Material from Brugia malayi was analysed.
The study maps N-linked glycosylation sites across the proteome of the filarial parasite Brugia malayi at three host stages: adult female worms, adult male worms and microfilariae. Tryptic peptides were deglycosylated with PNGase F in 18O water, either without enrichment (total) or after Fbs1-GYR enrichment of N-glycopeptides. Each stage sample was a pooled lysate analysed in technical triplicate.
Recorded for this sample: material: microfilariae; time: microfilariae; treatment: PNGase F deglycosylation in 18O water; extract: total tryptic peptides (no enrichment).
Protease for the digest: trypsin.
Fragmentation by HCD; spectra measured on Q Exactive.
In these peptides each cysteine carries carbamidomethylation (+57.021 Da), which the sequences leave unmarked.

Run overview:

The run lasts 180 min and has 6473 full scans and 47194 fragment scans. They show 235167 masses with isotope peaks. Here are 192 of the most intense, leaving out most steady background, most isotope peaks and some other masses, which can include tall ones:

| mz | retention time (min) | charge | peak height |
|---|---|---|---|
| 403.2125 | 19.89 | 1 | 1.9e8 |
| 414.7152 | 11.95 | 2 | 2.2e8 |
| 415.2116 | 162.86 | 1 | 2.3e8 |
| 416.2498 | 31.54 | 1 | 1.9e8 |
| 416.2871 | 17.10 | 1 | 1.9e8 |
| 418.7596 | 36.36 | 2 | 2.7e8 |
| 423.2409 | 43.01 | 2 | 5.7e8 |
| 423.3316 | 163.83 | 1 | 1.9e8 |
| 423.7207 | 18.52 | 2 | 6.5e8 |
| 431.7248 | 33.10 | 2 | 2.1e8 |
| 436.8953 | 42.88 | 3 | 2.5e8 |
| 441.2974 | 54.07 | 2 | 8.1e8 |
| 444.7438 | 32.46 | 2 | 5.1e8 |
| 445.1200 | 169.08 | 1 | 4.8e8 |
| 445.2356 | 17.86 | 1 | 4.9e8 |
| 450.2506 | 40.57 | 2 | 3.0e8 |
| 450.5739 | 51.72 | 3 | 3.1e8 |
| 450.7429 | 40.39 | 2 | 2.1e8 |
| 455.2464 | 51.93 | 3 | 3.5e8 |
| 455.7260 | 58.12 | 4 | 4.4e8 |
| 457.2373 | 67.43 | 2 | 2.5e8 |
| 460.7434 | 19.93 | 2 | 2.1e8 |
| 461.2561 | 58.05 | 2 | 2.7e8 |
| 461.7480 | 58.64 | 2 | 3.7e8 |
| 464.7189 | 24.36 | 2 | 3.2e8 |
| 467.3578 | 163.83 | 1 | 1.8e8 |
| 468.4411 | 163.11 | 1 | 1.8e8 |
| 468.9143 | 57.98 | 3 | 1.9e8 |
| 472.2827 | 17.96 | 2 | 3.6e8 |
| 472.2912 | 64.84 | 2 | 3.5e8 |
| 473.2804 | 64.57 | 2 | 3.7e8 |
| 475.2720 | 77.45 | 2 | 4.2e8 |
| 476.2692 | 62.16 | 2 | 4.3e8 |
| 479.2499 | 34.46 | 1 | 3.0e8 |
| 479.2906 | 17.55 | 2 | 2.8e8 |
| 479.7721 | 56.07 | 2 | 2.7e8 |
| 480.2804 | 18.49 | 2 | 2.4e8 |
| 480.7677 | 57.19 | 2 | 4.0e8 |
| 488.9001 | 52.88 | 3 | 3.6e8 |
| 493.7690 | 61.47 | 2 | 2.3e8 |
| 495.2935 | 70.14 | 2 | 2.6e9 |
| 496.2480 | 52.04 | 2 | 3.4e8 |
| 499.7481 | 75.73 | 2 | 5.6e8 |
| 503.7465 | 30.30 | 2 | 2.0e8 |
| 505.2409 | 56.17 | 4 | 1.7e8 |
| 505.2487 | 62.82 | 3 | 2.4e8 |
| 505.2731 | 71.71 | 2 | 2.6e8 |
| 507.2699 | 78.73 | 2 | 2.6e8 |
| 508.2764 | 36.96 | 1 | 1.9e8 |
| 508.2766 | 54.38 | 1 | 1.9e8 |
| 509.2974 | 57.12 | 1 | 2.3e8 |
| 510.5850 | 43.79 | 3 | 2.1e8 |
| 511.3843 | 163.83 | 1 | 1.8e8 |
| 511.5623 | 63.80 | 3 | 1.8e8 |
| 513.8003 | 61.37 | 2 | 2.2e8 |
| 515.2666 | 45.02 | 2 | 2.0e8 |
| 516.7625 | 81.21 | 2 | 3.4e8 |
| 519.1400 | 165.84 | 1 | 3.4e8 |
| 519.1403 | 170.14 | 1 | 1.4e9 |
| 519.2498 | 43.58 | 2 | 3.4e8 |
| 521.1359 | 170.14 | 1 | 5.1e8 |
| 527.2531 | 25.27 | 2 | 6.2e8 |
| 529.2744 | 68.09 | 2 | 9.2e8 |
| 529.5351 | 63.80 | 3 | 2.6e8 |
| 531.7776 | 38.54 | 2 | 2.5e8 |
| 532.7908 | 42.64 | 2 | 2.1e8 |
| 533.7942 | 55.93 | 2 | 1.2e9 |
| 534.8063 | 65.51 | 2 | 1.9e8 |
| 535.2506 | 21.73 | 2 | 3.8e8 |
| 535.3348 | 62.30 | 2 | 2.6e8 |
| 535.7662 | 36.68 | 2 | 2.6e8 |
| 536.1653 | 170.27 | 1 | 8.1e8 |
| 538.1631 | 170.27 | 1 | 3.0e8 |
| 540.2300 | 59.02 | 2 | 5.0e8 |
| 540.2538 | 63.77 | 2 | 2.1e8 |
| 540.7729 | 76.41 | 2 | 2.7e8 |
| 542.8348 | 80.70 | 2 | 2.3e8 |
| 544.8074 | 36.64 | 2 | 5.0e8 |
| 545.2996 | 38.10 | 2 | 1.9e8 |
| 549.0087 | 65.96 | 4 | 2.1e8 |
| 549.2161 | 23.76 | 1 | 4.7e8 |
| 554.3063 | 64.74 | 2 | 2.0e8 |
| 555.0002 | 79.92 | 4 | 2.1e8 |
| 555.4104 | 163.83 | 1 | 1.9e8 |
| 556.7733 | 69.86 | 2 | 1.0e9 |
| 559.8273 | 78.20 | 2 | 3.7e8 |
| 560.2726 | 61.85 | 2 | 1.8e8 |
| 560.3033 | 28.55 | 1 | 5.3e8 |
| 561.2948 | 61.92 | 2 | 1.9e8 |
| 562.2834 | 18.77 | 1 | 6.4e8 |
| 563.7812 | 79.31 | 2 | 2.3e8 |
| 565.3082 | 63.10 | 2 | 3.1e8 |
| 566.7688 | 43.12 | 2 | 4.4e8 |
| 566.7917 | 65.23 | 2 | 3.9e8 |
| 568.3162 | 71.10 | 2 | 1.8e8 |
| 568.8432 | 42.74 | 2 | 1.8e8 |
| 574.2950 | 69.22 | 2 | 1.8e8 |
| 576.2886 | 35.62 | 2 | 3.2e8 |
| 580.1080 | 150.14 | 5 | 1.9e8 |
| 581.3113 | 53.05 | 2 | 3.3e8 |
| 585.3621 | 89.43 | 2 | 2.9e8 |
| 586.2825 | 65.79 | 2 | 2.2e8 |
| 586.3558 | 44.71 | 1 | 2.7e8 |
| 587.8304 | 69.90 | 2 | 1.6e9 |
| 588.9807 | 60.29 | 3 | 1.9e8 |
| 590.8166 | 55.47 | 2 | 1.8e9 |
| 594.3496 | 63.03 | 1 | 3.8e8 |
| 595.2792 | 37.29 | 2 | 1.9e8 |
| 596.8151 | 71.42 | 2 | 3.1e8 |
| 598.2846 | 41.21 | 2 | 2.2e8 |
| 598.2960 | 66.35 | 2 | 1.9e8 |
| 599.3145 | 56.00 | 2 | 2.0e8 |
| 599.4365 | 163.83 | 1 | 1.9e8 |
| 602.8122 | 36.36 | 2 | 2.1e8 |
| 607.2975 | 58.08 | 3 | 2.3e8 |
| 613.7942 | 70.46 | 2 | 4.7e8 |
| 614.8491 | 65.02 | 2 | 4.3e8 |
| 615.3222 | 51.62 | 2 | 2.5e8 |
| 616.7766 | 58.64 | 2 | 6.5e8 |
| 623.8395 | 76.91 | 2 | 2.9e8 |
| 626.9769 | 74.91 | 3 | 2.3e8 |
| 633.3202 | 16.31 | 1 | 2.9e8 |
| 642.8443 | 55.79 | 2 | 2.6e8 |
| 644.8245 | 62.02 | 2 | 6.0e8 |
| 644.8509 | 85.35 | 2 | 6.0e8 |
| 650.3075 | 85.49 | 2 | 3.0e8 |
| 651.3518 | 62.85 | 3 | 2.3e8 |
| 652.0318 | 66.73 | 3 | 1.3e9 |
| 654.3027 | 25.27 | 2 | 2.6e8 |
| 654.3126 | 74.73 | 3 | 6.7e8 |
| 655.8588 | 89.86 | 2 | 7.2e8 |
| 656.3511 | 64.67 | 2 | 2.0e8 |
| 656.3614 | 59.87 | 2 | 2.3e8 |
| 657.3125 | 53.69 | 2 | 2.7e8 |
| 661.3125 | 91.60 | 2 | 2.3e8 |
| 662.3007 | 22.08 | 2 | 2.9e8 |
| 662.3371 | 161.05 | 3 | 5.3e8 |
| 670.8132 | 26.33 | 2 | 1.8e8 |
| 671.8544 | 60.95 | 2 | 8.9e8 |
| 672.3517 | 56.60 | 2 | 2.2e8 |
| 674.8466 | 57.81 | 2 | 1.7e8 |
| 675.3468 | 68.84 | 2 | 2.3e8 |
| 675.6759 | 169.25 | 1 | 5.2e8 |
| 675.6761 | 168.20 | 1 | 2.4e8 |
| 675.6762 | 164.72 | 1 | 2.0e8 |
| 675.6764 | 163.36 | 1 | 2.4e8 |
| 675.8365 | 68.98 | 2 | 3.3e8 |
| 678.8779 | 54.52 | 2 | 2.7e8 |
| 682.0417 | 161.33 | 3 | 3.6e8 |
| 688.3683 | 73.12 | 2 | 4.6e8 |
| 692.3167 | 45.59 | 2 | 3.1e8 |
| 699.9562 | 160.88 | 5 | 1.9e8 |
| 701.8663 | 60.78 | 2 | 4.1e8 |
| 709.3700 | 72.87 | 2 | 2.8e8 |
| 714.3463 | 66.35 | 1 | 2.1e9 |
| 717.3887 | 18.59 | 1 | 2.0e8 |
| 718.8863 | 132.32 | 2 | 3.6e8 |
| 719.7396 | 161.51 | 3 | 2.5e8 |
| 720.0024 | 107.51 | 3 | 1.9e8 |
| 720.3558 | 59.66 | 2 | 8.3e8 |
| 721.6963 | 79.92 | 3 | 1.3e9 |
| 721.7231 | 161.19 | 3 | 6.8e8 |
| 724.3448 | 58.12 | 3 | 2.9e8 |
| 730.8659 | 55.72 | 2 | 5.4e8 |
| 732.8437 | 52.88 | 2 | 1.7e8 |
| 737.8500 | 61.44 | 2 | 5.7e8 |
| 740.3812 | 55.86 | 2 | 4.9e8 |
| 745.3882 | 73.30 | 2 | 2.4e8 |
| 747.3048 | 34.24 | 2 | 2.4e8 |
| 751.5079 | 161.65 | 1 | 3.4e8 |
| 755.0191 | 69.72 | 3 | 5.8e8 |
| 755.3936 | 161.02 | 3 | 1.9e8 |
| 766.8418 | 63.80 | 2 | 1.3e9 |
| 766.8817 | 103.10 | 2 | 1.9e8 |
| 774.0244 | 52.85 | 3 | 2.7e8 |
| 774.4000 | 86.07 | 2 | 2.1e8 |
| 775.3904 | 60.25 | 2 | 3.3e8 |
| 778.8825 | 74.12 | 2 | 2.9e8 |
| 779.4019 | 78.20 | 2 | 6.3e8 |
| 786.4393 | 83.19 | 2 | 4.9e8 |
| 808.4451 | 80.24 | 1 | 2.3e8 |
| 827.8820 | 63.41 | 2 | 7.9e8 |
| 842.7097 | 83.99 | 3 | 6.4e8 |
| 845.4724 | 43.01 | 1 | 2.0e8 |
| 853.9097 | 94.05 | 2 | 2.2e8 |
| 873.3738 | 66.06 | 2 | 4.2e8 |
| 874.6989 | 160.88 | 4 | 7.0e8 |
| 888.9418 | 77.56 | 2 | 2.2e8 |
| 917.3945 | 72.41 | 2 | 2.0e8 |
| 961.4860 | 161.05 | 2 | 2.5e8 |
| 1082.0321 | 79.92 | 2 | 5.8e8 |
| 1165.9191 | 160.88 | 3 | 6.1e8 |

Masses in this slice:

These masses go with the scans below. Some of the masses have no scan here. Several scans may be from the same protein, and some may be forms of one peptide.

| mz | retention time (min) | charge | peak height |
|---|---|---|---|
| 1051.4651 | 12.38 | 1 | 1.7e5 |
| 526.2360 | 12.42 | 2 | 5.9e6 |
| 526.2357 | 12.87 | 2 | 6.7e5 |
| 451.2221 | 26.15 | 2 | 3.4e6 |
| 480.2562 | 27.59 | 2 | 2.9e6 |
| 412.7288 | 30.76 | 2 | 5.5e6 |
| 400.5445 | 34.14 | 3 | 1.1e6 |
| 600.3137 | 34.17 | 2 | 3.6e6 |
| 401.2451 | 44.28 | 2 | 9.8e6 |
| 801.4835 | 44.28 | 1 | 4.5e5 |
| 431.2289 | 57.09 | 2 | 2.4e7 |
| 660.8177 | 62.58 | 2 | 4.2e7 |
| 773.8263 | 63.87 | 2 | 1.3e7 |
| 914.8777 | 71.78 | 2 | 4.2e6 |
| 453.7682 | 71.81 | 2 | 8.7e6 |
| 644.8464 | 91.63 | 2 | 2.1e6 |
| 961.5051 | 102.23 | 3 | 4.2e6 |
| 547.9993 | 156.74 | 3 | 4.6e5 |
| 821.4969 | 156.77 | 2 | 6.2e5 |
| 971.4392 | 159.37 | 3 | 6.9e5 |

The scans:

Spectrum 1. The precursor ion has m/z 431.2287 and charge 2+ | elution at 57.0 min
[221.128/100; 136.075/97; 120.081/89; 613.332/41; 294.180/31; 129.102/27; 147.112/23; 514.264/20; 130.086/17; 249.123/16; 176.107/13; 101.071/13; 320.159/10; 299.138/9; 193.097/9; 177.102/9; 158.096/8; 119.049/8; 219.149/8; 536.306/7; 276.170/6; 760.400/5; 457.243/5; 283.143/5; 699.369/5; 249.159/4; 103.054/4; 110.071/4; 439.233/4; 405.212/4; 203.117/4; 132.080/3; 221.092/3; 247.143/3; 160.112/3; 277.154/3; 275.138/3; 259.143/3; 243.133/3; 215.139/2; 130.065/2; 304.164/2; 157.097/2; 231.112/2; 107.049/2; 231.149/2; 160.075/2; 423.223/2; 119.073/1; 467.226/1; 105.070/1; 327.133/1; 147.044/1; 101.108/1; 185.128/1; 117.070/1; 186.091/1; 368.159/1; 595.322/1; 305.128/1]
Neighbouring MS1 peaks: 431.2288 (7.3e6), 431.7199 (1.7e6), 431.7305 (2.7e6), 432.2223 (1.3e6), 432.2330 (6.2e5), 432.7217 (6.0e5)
Fragment assignments:
147.11 → y1
294.18 → y2
457.24 → y3
514.26 → y4
613.33 → y5
760.40 → y6
249.12 → b2
405.21 → b4
129.10 → y1-H2O
130.09 → y1-NH3
276.17 → y2-H2O
277.15 → y2-NH3
439.23 → y3-H2O
231.11 → b2-H2O
221.13 → a2
157.10 → internal VG
193.10 → internal GY-CO
219.15 → internal FV-CO
221.09 → internal GY
247.14 → internal FV
304.16 → internal FVG
320.16 → internal VGY
368.16 → internal GYF
467.23 → internal FVGY
101.11 → immonium K
120.08 → immonium F
136.08 → immonium Y
Sequences that fit:
  TFVGYFK [0.99]
Source protein: Sm protein B (Bma-snr-2, A0A0I9NBF1)

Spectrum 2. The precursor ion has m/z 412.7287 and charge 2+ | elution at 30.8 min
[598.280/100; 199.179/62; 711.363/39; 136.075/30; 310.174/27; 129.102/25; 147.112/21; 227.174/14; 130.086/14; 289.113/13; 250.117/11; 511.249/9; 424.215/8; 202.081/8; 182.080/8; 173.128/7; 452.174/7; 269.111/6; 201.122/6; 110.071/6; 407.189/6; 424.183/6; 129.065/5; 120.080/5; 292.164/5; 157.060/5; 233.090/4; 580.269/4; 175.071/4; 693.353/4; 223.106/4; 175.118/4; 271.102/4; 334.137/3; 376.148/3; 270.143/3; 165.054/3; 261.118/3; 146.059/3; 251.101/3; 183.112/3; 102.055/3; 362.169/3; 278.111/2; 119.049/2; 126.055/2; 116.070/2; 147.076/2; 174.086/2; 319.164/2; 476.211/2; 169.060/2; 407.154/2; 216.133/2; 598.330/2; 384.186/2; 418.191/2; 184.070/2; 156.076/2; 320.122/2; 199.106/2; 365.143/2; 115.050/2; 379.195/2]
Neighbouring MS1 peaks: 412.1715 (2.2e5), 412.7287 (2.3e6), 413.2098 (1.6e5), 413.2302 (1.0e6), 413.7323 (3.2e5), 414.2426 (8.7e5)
Fragment assignments:
147.11 → y1
310.17 → y2
424.22 → y3
511.25 → y4
598.28 → y5
711.36 → y6
227.17 → b2
129.10 → y1-H2O
130.09 → y1-NH3
292.16 → y2-H2O
407.19 → y3-NH3
580.27 → y5-H2O
693.35 → y6-H2O
199.18 → a2
147.08 → internal SS-CO
157.06 → internal SS-H2O
173.13 → internal LS-CO
174.09 → internal SN-CO
175.07 → internal SS
183.11 → internal LS-H2O
184.07 → internal SN-H2O
201.12 → internal LS
202.08 → internal SN
250.12 → internal NY-CO
271.10 → internal SSN-H2O
278.11 → internal NY
289.11 → internal SSN
365.14 → internal SNY
452.17 → internal SSNY
136.08 → immonium Y
Sequences that fit:
  ILSSNYK [0.99]
Source protein: ATP synthase subunit gamma (Bm13860, A0A1I9GD19)

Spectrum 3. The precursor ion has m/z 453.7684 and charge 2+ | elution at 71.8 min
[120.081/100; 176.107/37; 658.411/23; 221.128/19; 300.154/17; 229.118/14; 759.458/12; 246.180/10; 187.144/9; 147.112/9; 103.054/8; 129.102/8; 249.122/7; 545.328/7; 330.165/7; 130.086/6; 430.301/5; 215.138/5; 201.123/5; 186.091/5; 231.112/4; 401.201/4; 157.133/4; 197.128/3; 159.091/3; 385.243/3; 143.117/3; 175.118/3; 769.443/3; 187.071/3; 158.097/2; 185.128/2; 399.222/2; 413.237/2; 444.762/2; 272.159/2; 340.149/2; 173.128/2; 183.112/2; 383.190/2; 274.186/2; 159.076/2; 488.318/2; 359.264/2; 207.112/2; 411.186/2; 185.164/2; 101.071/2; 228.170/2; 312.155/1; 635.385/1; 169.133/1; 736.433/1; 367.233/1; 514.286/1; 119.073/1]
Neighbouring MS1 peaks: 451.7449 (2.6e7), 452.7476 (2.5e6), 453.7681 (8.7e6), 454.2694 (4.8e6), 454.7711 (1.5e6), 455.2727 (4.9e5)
Fragment assignments:
147.11 → y1
246.18 → y2
359.26 → y3
430.30 → y4
545.33 → y5
658.41 → y6
759.46 → y7
249.12 → b2
129.10 → y1-H2O
130.09 → y1-NH3
228.17 → y2-H2O
231.11 → b2-H2O
221.13 → a2
444.76 → precursor-H2O++
157.13 → internal AI-CO
159.08 → internal DA-CO
185.13 → internal AI
187.07 → internal DA
187.14 → internal TL-CO
197.13 → internal TL-H2O
201.12 → internal LD-CO
215.14 → internal TL
229.12 → internal LD
300.15 → internal LDA
312.16 → internal TLD-H2O
330.17 → internal TLD
399.22 → internal DAIV
401.20 → internal TLDA
413.24 → internal LDAI
120.08 → immonium F
Sequences that fit:
  FTLDAIVK [0.99]
Source protein: ATP synthase subunit gamma (Bm13860, A0A1I9GD19)

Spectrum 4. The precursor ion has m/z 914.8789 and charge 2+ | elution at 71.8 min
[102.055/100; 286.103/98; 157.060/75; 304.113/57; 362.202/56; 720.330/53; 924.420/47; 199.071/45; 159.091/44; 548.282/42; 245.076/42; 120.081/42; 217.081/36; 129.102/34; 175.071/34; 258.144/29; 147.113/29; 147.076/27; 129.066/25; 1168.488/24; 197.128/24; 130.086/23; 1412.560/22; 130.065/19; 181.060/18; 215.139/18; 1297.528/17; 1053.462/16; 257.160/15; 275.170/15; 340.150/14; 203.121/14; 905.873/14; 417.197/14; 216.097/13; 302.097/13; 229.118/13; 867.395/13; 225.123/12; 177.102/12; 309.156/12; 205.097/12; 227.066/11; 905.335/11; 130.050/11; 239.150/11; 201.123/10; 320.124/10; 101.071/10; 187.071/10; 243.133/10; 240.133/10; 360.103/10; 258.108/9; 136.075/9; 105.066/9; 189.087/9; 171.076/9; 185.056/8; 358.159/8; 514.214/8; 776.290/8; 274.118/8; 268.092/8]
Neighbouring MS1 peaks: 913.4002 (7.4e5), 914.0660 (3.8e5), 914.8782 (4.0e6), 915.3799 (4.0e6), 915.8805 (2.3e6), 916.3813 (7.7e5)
Fragment assignments: none
Sequences that fit: no confident match

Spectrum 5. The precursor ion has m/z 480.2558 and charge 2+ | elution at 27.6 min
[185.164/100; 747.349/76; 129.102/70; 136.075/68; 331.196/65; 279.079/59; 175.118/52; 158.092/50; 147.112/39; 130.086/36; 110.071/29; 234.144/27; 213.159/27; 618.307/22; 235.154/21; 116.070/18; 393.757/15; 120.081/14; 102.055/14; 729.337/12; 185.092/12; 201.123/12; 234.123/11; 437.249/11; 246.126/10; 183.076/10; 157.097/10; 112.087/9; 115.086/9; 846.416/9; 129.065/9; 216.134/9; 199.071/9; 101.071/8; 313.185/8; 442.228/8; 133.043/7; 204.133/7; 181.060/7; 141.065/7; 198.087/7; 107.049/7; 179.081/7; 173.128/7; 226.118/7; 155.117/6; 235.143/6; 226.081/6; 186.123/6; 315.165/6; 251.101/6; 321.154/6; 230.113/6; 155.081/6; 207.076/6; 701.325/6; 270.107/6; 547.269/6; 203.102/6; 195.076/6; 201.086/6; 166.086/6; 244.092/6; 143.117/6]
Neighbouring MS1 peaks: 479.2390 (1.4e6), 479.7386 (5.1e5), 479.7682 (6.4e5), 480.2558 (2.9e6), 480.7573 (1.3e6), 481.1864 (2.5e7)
Fragment assignments:
147.11 → y1
234.14 → y2
331.20 → y3
547.27 → y5
618.31 → y6
747.35 → y7
846.42 → y8
213.16 → b2
129.10 → y1-H2O
130.09 → y1-NH3
216.13 → y2-H2O
313.19 → y3-H2O
442.23 → y4-H2O
729.34 → y7-H2O
185.16 → a2
102.06 → immonium E
Sequences that fit:
  LVEASEPSK [0.99]
Source protein: Glucosidase 2 subunit beta (Bm7665, A0A0H5SMP7)

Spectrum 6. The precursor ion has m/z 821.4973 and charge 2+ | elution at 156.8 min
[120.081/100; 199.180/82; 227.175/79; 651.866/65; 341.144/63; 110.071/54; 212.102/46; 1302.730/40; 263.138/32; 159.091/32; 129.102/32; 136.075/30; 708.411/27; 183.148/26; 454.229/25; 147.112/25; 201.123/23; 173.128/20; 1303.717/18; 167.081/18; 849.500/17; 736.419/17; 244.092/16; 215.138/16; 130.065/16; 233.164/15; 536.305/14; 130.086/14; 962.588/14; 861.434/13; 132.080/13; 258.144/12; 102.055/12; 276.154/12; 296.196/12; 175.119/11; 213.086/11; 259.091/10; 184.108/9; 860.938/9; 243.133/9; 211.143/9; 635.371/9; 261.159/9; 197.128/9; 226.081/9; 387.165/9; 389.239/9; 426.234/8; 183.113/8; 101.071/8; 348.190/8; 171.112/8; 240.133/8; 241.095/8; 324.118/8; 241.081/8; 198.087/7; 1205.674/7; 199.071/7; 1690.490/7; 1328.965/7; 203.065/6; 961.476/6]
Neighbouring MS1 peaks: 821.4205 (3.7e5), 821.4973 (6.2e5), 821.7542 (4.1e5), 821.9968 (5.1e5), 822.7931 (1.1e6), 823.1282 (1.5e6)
Fragment assignments:
147.11 → y1
276.15 → y2
389.24 → y3
536.31 → y4
635.37 → y5
736.42 → y6
849.50 → y7
962.59 → y8
1205.67 → y10
1302.73 → y11
651.87 → y11++
708.41 → y12++
227.18 → b2
129.10 → y1-H2O
130.09 → y1-NH3
258.14 → y2-H2O
199.18 → a2
173.13 → internal TV-CO
183.11 → internal TV-H2O
183.15 → internal LP-CO
184.11 → internal PN-CO
197.13 → internal LT-H2O
201.12 → internal TV
211.14 → internal LP
212.10 → internal PN
215.14 → internal LT
226.08 → internal NE-H2O
233.16 → internal FI-CO
243.13 → internal EI
244.09 → internal NE
261.16 → internal FI
341.14 → internal PNE
348.19 → internal TVF
454.23 → internal LPNE
102.06 → immonium E
120.08 → immonium F
Sequences that fit:
  LLLPNEILTVFIEK [0.99]
Source protein: ATP-dependent RNA helicase (A0A8L7TH59)

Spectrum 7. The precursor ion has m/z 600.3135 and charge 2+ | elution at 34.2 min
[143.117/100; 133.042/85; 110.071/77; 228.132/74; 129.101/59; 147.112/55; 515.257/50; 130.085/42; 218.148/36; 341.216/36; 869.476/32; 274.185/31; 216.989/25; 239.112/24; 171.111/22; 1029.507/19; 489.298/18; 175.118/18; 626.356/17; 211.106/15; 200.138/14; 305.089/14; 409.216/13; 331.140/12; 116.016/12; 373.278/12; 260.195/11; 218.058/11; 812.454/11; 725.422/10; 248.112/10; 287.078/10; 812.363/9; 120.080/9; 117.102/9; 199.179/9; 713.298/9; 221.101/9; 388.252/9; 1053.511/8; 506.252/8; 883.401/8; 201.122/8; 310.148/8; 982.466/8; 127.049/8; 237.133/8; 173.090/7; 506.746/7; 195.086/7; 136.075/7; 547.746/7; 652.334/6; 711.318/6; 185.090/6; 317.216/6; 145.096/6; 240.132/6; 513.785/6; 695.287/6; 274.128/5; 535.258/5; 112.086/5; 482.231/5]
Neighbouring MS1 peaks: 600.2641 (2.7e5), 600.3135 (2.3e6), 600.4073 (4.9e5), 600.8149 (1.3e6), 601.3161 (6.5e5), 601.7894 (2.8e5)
Fragment assignments:
147.11 → y1
218.15 → y2
317.22 → y3
388.25 → y4
489.30 → y5
626.36 → y6
725.42 → y7
812.45 → y8
869.48 → y9
1029.51 → y10
515.26 → y10++
171.11 → b2
331.14 → b3
711.32 → b7
812.36 → b8
883.40 → b9
982.47 → b10
1053.51 → b11
129.10 → y1-H2O
130.09 → y1-NH3
200.14 → y2-H2O
201.12 → y2-NH3
506.25 → y10-H2O++
506.75 → y10-NH3++
143.12 → a2
145.10 → internal TA-CO
173.09 → internal TA
218.06 → internal CG
221.10 → internal HT-H2O
237.13 → internal VH
239.11 → internal HT
287.08 → internal CGS-H2O
305.09 → internal CGS
310.15 → internal HTA
409.22 → internal VHTA
110.07 → immonium H
133.04 → immonium C(cam)
Sequences that fit:
  GLCGSVHTAVAK [0.99]
Source protein: ATP synthase subunit gamma (Bm13860, A0A1I9GD19)

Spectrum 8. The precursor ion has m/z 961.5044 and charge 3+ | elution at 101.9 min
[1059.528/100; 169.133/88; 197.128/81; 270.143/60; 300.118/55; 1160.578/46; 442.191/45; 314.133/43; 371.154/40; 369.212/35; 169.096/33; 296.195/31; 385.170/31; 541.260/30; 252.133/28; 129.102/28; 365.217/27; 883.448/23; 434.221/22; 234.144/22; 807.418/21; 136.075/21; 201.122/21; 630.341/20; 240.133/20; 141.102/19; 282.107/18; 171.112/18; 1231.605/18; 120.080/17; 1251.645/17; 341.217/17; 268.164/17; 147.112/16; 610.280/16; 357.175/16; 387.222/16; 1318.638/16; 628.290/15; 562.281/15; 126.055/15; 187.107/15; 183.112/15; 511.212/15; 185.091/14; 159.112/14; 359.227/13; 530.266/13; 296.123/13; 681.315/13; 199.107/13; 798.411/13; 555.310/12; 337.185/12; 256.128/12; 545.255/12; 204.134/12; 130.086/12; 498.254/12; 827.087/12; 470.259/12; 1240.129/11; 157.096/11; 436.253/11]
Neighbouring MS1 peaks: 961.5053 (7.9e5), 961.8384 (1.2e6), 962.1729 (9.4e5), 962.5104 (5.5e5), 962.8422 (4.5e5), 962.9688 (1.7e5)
Fragment assignments:
147.11 → y1
234.14 → y2
434.22 → y4
562.28 → y5
1059.53 → y10
530.27 → y10++
1160.58 → y11
1231.61 → y12
1318.64 → y13
807.42 → y16++
201.12 → b2
387.22 → b4
129.10 → y1-H2O
130.09 → y1-NH3
545.26 → y5-NH3
798.41 → y16-H2O++
1240.13 → y26-NH3++
183.11 → b2-H2O
270.14 → b3-H2O
369.21 → b4-H2O
1251.65 → b14-H2O
359.23 → a4
268.16 → internal APV
282.11 → internal PSD-H2O
296.12 → internal PTD-H2O
296.20 → internal PVV
300.12 → internal PSD
314.13 → internal PTD
357.18 → internal DAAV
371.15 → internal PSDA
385.17 → internal PTDA
442.19 → internal PSDAA
498.25 → internal PTDAL
541.26 → internal PSDAAV
555.31 → internal PVVSAT
Sequences that fit:
  ISSVPSDAAVSAIAPVVSATPTDALQAESK [0.90]
Source protein: Large ribosomal subunit protein P2 (Bm1_49630, A8QCH8)

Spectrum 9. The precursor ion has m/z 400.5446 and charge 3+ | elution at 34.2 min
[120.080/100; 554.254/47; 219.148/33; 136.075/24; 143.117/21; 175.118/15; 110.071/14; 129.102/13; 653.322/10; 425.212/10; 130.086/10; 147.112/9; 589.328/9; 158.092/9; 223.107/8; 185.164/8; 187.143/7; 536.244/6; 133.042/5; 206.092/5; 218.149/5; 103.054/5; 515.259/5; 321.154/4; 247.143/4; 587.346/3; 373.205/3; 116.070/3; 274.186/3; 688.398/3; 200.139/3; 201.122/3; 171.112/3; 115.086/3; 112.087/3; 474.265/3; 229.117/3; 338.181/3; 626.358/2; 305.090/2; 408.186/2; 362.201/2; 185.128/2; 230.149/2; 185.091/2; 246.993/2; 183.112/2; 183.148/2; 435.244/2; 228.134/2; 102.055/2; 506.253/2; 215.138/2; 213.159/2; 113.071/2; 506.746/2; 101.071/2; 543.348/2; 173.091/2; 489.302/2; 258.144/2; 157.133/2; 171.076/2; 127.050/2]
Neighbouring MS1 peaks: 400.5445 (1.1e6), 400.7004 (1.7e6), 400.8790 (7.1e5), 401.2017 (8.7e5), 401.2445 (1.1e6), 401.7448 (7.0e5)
The same neutral mass as scan 7, at another charge and at about the same time. The peaks in common include scan 7's b2, y1, y2, y5, y6 and y10++.
Fragment assignments:
147.11 → y1
218.15 → y2
489.30 → y5
626.36 → y6
435.24 → y9++
515.26 → y10++
171.11 → b2
129.10 → y1-H2O
130.09 → y1-NH3
200.14 → y2-H2O
201.12 → y2-NH3
506.25 → y10-H2O++
506.75 → y10-NH3++
143.12 → a2
110.07 → immonium H
133.04 → immonium C(cam)
Sequences that fit:
  GLCGSVHTAVAK [0.99]
Source protein: ATP synthase subunit gamma (Bm13860, A0A1I9GD19)

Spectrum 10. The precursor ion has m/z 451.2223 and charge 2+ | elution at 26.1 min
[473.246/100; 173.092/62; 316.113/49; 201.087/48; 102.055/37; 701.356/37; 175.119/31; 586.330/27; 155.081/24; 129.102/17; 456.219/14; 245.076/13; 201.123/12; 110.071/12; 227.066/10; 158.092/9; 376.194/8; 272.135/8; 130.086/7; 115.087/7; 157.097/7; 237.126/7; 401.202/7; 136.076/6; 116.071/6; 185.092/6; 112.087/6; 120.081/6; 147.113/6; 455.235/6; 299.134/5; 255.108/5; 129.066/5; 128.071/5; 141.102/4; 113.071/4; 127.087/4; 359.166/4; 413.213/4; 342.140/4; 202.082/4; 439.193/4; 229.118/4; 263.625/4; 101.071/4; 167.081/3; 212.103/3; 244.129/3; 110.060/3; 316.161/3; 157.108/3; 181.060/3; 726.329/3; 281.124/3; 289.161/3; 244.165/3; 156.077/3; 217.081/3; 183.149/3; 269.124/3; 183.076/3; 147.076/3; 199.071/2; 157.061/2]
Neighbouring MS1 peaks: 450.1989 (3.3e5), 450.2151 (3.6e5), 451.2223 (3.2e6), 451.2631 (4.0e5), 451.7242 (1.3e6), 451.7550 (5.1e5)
Fragment assignments:
175.12 → y1
289.16 → y2
376.19 → y3
473.25 → y4
237.13 → y4++
586.33 → y5
701.36 → y6
201.09 → b2
316.11 → b3
157.11 → y1-H2O
158.09 → y1-NH3
272.14 → y2-NH3
359.17 → y3-NH3
455.24 → y4-H2O
456.22 → y4-NH3
183.08 → b2-H2O
173.09 → a2
157.10 → internal PS-CO
167.08 → internal PS-H2O
185.09 → internal PS
201.12 → internal DL-CO
202.08 → internal SN
217.08 → internal ED-CO
227.07 → internal ED-H2O
229.12 → internal DL
245.08 → internal ED
281.12 → internal PSN-H2O
299.13 → internal PSN
102.06 → immonium E
112.09 → immonium R-NH3
Sequences that fit:
  AEDLPSNR [0.99]
Source protein: Glucosidase 2 subunit beta (Bm7665, A0A0H5SMP7)

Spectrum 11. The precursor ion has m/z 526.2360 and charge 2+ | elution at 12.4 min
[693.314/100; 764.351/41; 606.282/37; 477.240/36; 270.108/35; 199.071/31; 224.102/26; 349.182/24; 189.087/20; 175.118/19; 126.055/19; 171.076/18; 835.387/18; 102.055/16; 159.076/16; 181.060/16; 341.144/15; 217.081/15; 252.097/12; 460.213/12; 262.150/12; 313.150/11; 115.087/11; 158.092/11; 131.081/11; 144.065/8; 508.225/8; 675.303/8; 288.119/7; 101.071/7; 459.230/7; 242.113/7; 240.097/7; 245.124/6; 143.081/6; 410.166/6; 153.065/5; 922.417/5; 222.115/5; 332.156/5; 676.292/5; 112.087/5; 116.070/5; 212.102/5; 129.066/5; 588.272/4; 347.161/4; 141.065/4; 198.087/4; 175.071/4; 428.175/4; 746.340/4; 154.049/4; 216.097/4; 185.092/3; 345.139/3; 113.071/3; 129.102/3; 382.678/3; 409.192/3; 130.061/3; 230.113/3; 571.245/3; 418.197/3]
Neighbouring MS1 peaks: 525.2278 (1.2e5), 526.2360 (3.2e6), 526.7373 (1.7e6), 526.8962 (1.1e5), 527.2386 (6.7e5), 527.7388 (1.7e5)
Fragment assignments:
175.12 → y1
262.15 → y2
349.18 → y3
477.24 → y4
606.28 → y5
693.31 → y6
347.16 → y6++
764.35 → y7
382.68 → y7++
835.39 → y8
418.20 → y8++
922.42 → y9
217.08 → b2
288.12 → b3
158.09 → y1-NH3
245.12 → y2-NH3
332.16 → y3-NH3
459.23 → y4-H2O
460.21 → y4-NH3
588.27 → y5-H2O
675.30 → y6-H2O
676.29 → y6-NH3
746.34 → y7-H2O
409.19 → y8-H2O++
199.07 → b2-H2O
270.11 → b3-H2O
341.14 → b4-H2O
428.18 → b5-H2O
102.06 → a1
189.09 → a2
115.09 → internal AA-CO
131.08 → internal SA-CO
141.07 → internal SA-H2O
143.08 → internal AA
159.08 → internal SA
175.07 → internal SS
198.09 → internal QS-H2O
212.10 → internal SAA-H2O
216.10 → internal QS
230.11 → internal SAA
345.14 → internal SEQ
101.07 → immonium Q
112.09 → immonium R-NH3
Sequences that fit:
  ESAASEQSSR [0.99]
Source protein: ATP synthase subunit gamma (Bm13860, A0A1I9GD19)

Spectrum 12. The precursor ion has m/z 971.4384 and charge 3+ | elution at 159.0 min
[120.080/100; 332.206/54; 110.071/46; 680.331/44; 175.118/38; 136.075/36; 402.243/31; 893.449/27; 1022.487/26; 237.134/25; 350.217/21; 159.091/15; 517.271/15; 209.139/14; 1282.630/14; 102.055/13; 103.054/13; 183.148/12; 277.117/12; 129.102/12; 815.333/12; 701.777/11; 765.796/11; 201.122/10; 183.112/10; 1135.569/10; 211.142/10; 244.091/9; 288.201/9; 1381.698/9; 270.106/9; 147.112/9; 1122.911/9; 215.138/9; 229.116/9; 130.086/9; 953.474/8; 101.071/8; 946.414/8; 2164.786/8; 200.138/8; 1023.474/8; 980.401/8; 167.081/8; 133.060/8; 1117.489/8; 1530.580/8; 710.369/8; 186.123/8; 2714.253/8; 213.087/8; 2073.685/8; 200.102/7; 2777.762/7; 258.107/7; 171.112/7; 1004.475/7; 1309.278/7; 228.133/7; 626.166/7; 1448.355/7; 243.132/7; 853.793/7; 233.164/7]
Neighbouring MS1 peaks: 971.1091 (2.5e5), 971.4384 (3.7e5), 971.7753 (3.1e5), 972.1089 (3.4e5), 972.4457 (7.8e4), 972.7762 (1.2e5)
Fragment assignments:
175.12 → y1
288.20 → y2
402.24 → y3
517.27 → y4
680.33 → y5
893.45 → y7
1022.49 → y8
1135.57 → y9
1282.63 → y10
1381.70 → y11
237.13 → b2
350.22 → b3
980.40 → b9
1530.58 → b13
765.80 → b13++
815.33 → b14++
1004.48 → y8-H2O
332.21 → b3-H2O
209.14 → a2
183.15 → internal LP-CO
200.14 → internal NI-CO
201.12 → internal EV-CO
211.14 → internal LP
213.09 → internal PD
215.14 → internal LE-CO
228.13 → internal NI
229.12 → internal EV
243.13 → internal LE
244.09 → internal EN
270.11 → internal PDG
277.12 → internal FE
102.06 → immonium E
110.07 → immonium H
120.08 → immonium F
136.08 → immonium Y
Sequences that fit:
  HVLPDGMDDCNFEVFLENVYDNIR selected as M+1 [0.99]
Source protein: Glucosidase 2 subunit beta (Bm7665, A0A0H5SMP7)

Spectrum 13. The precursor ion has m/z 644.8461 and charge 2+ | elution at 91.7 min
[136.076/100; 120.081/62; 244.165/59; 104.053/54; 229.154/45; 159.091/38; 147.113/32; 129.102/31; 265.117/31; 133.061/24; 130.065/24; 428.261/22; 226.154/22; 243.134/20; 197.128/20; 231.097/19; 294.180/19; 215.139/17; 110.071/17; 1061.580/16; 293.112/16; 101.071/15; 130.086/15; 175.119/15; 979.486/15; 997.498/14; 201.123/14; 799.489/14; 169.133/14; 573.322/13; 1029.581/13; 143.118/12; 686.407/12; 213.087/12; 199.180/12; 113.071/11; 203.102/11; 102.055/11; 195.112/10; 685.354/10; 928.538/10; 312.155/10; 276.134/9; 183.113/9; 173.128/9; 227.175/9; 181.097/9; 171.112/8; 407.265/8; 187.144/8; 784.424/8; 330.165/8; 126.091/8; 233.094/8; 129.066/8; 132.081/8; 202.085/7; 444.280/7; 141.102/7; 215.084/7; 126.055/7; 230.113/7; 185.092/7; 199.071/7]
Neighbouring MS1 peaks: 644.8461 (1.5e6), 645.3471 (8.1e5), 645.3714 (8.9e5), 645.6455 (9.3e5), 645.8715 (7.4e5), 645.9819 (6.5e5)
Fragment assignments:
147.11 → y1
244.17 → y2
444.28 → y4
573.32 → y5
686.41 → y6
799.49 → y7
928.54 → y8
1029.58 → y9
129.07 → b2
129.10 → y1-H2O
130.09 → y1-NH3
226.15 → y2-H2O
101.07 → a2
312.16 → internal LES-H2O
330.17 → internal LES
102.06 → immonium E
104.05 → immonium M
Sequences that fit:
  AGMTEILESLPK [0.99]
Source protein: ATP-dependent RNA helicase (A0A8L7TH59)

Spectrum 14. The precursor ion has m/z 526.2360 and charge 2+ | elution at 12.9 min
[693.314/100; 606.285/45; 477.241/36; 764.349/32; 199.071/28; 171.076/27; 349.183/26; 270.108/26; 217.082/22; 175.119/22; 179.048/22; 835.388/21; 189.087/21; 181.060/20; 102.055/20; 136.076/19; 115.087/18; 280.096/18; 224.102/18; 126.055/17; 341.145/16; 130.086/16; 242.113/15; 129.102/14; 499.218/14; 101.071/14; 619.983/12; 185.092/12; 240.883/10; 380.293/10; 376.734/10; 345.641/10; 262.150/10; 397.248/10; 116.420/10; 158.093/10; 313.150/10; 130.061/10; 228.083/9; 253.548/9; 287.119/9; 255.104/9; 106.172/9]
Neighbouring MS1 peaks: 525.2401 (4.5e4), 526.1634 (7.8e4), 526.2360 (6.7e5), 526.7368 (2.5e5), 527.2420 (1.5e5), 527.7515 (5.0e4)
Same precursor as scan 11. Recurring here: scan 11's y1, y2, y3, y4, y5, y6, y7 and y8.
Fragment assignments:
175.12 → y1
262.15 → y2
349.18 → y3
477.24 → y4
606.29 → y5
693.31 → y6
764.35 → y7
835.39 → y8
217.08 → b2
158.09 → y1-NH3
199.07 → b2-H2O
270.11 → b3-H2O
341.15 → b4-H2O
102.06 → a1
189.09 → a2
101.07 → immonium Q
Sequences that fit:
  ESAASEQSSR [0.99]
Source protein: ATP synthase subunit gamma (Bm13860, A0A1I9GD19)

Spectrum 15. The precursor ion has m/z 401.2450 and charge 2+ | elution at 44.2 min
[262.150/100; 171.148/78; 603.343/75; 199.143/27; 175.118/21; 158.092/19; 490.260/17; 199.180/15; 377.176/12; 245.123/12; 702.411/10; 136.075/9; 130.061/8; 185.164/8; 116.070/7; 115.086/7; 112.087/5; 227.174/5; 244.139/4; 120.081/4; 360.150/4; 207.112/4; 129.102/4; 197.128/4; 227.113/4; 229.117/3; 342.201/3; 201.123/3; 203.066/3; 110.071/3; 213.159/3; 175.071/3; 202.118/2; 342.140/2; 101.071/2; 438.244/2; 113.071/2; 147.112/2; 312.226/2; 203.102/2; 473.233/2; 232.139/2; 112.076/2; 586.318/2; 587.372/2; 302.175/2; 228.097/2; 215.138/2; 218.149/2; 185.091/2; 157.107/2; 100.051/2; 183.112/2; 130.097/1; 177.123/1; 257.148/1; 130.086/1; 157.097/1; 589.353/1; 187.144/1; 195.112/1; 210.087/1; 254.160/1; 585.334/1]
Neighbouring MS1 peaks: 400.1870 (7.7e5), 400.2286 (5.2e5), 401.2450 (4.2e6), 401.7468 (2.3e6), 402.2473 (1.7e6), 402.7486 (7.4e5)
Fragment assignments:
175.12 → y1
262.15 → y2
377.18 → y3
490.26 → y4
603.34 → y5
302.18 → y5++
702.41 → y6
199.14 → b2
312.23 → b3
157.11 → y1-H2O
158.09 → y1-NH3
244.14 → y2-H2O
245.12 → y2-NH3
360.15 → y3-NH3
473.23 → y4-NH3
585.33 → y5-H2O
586.32 → y5-NH3
171.15 → a2
175.07 → internal DS-CO
185.16 → internal VL-CO
199.18 → internal LL-CO
201.12 → internal LD-CO
203.07 → internal DS
213.16 → internal VL
227.17 → internal LL
229.12 → internal LD
342.20 → internal LLD
112.09 → immonium R-NH3
Sequences that fit:
  VVLLDSR [0.99]
Source protein: Sm protein B (Bma-snr-2, A0A0I9NBF1)

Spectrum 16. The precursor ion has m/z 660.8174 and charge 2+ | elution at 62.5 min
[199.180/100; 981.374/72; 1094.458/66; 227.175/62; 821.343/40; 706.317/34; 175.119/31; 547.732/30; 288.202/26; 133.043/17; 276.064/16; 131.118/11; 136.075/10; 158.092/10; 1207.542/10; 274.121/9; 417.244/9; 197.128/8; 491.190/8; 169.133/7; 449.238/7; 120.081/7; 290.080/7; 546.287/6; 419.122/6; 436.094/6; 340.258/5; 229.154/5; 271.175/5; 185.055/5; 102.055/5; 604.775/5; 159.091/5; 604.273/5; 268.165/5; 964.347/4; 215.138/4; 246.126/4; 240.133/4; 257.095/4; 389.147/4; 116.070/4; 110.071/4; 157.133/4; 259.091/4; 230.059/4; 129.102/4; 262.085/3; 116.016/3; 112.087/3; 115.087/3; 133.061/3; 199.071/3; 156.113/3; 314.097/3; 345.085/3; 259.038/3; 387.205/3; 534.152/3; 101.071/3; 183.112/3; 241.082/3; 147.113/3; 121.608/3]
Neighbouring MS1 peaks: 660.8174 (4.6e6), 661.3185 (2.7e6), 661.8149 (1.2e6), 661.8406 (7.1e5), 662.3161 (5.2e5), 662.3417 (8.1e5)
Fragment assignments:
175.12 → y1
288.20 → y2
417.24 → y3
546.29 → y4
706.32 → y5
821.34 → y6
981.37 → y7
491.19 → y7++
1094.46 → y8
547.73 → y8++
1207.54 → y9
604.27 → y9++
227.18 → b2
340.26 → b3
158.09 → y1-NH3
271.18 → y2-NH3
964.35 → y7-NH3
199.18 → a2
241.08 → internal EE-H2O
246.13 → internal LC-CO
259.09 → internal EE
262.09 → internal CE-CO
274.12 → internal LC
276.06 → internal CD
290.08 → internal CE
387.21 → internal LLC
389.15 → internal LCD
419.12 → internal CEE
436.09 → internal CDC
534.15 → internal DCEE
102.06 → immonium E
112.09 → immonium R-NH3
133.04 → immonium C(cam)
604.78 → y9++ M+1
Sequences that fit:
  ILLCDCEELR [0.99]
Source protein: Sm protein B (Bma-snr-2, A0A0I9NBF1)

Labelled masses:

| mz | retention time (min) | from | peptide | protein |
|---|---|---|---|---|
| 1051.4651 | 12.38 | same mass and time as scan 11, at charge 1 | ESAASEQSSR | ATP synthase subunit gamma (A0A1I9GD19) |
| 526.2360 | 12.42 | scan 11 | ESAASEQSSR | ATP synthase subunit gamma (A0A1I9GD19) |
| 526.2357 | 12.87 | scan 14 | ESAASEQSSR | ATP synthase subunit gamma (A0A1I9GD19) |
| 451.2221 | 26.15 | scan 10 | AEDLPSNR | Glucosidase 2 subunit beta (A0A0H5SMP7) |
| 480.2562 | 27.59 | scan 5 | LVEASEPSK | Glucosidase 2 subunit beta (A0A0H5SMP7) |
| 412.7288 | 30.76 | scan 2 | ILSSNYK | ATP synthase subunit gamma (A0A1I9GD19) |
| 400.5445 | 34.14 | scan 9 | GLCGSVHTAVAK | ATP synthase subunit gamma (A0A1I9GD19) |
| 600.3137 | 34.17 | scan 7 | GLCGSVHTAVAK | ATP synthase subunit gamma (A0A1I9GD19) |
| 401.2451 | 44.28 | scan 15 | VVLLDSR | Bma-snr-2 |
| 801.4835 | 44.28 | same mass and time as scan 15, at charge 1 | VVLLDSR | Bma-snr-2 |
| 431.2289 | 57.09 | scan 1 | TFVGYFK | Bma-snr-2 |
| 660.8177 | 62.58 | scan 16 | ILLCDCEELR | Bma-snr-2 |
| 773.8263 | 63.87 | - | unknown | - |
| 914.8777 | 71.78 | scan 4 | unknown | - |
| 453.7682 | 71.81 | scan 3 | FTLDAIVK | ATP synthase subunit gamma (A0A1I9GD19) |
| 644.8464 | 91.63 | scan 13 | AGMTEILESLPK | ATP-dependent RNA helicase (A0A8L7TH59) |
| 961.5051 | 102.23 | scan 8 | ISSVPSDAAVSAIAPVVSATPTDALQAESK | Large ribosomal subunit protein P2 (A8QCH8) |
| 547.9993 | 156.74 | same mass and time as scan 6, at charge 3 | LLLPNEILTVFIEK | ATP-dependent RNA helicase (A0A8L7TH59) |
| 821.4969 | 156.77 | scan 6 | LLLPNEILTVFIEK | ATP-dependent RNA helicase (A0A8L7TH59) |
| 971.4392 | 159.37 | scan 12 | HVLPDGMDDCNFEVFLENVYDNIR selected as M+1 | Glucosidase 2 subunit beta (A0A0H5SMP7) |

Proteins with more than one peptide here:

- Scans 1, 15 and 16: 3 peptides of Sm protein B (Bma-snr-2, A0A0I9NBF1). These scans cover residues 19-32 and 40-49 of its 168 residues.
- Scans 2, 3, 7, 9, 11 and 14: 4 peptides of ATP synthase subunit gamma (Bm13860, A0A1I9GD19). These scans cover residues 113-124, 184-190, 215-222 and 255-264 of its 308 residues.
- Scans 5, 10 and 12: 3 peptides of Glucosidase 2 subunit beta (Bm7665, A0A0H5SMP7). These scans cover residues 107-114, 274-297 and 494-502 of its 528 residues.
- Scans 6 and 13: 2 peptides of ATP-dependent RNA helicase (A0A8L7TH59). These scans cover residues 11-24 and 177-188 of its 577 residues.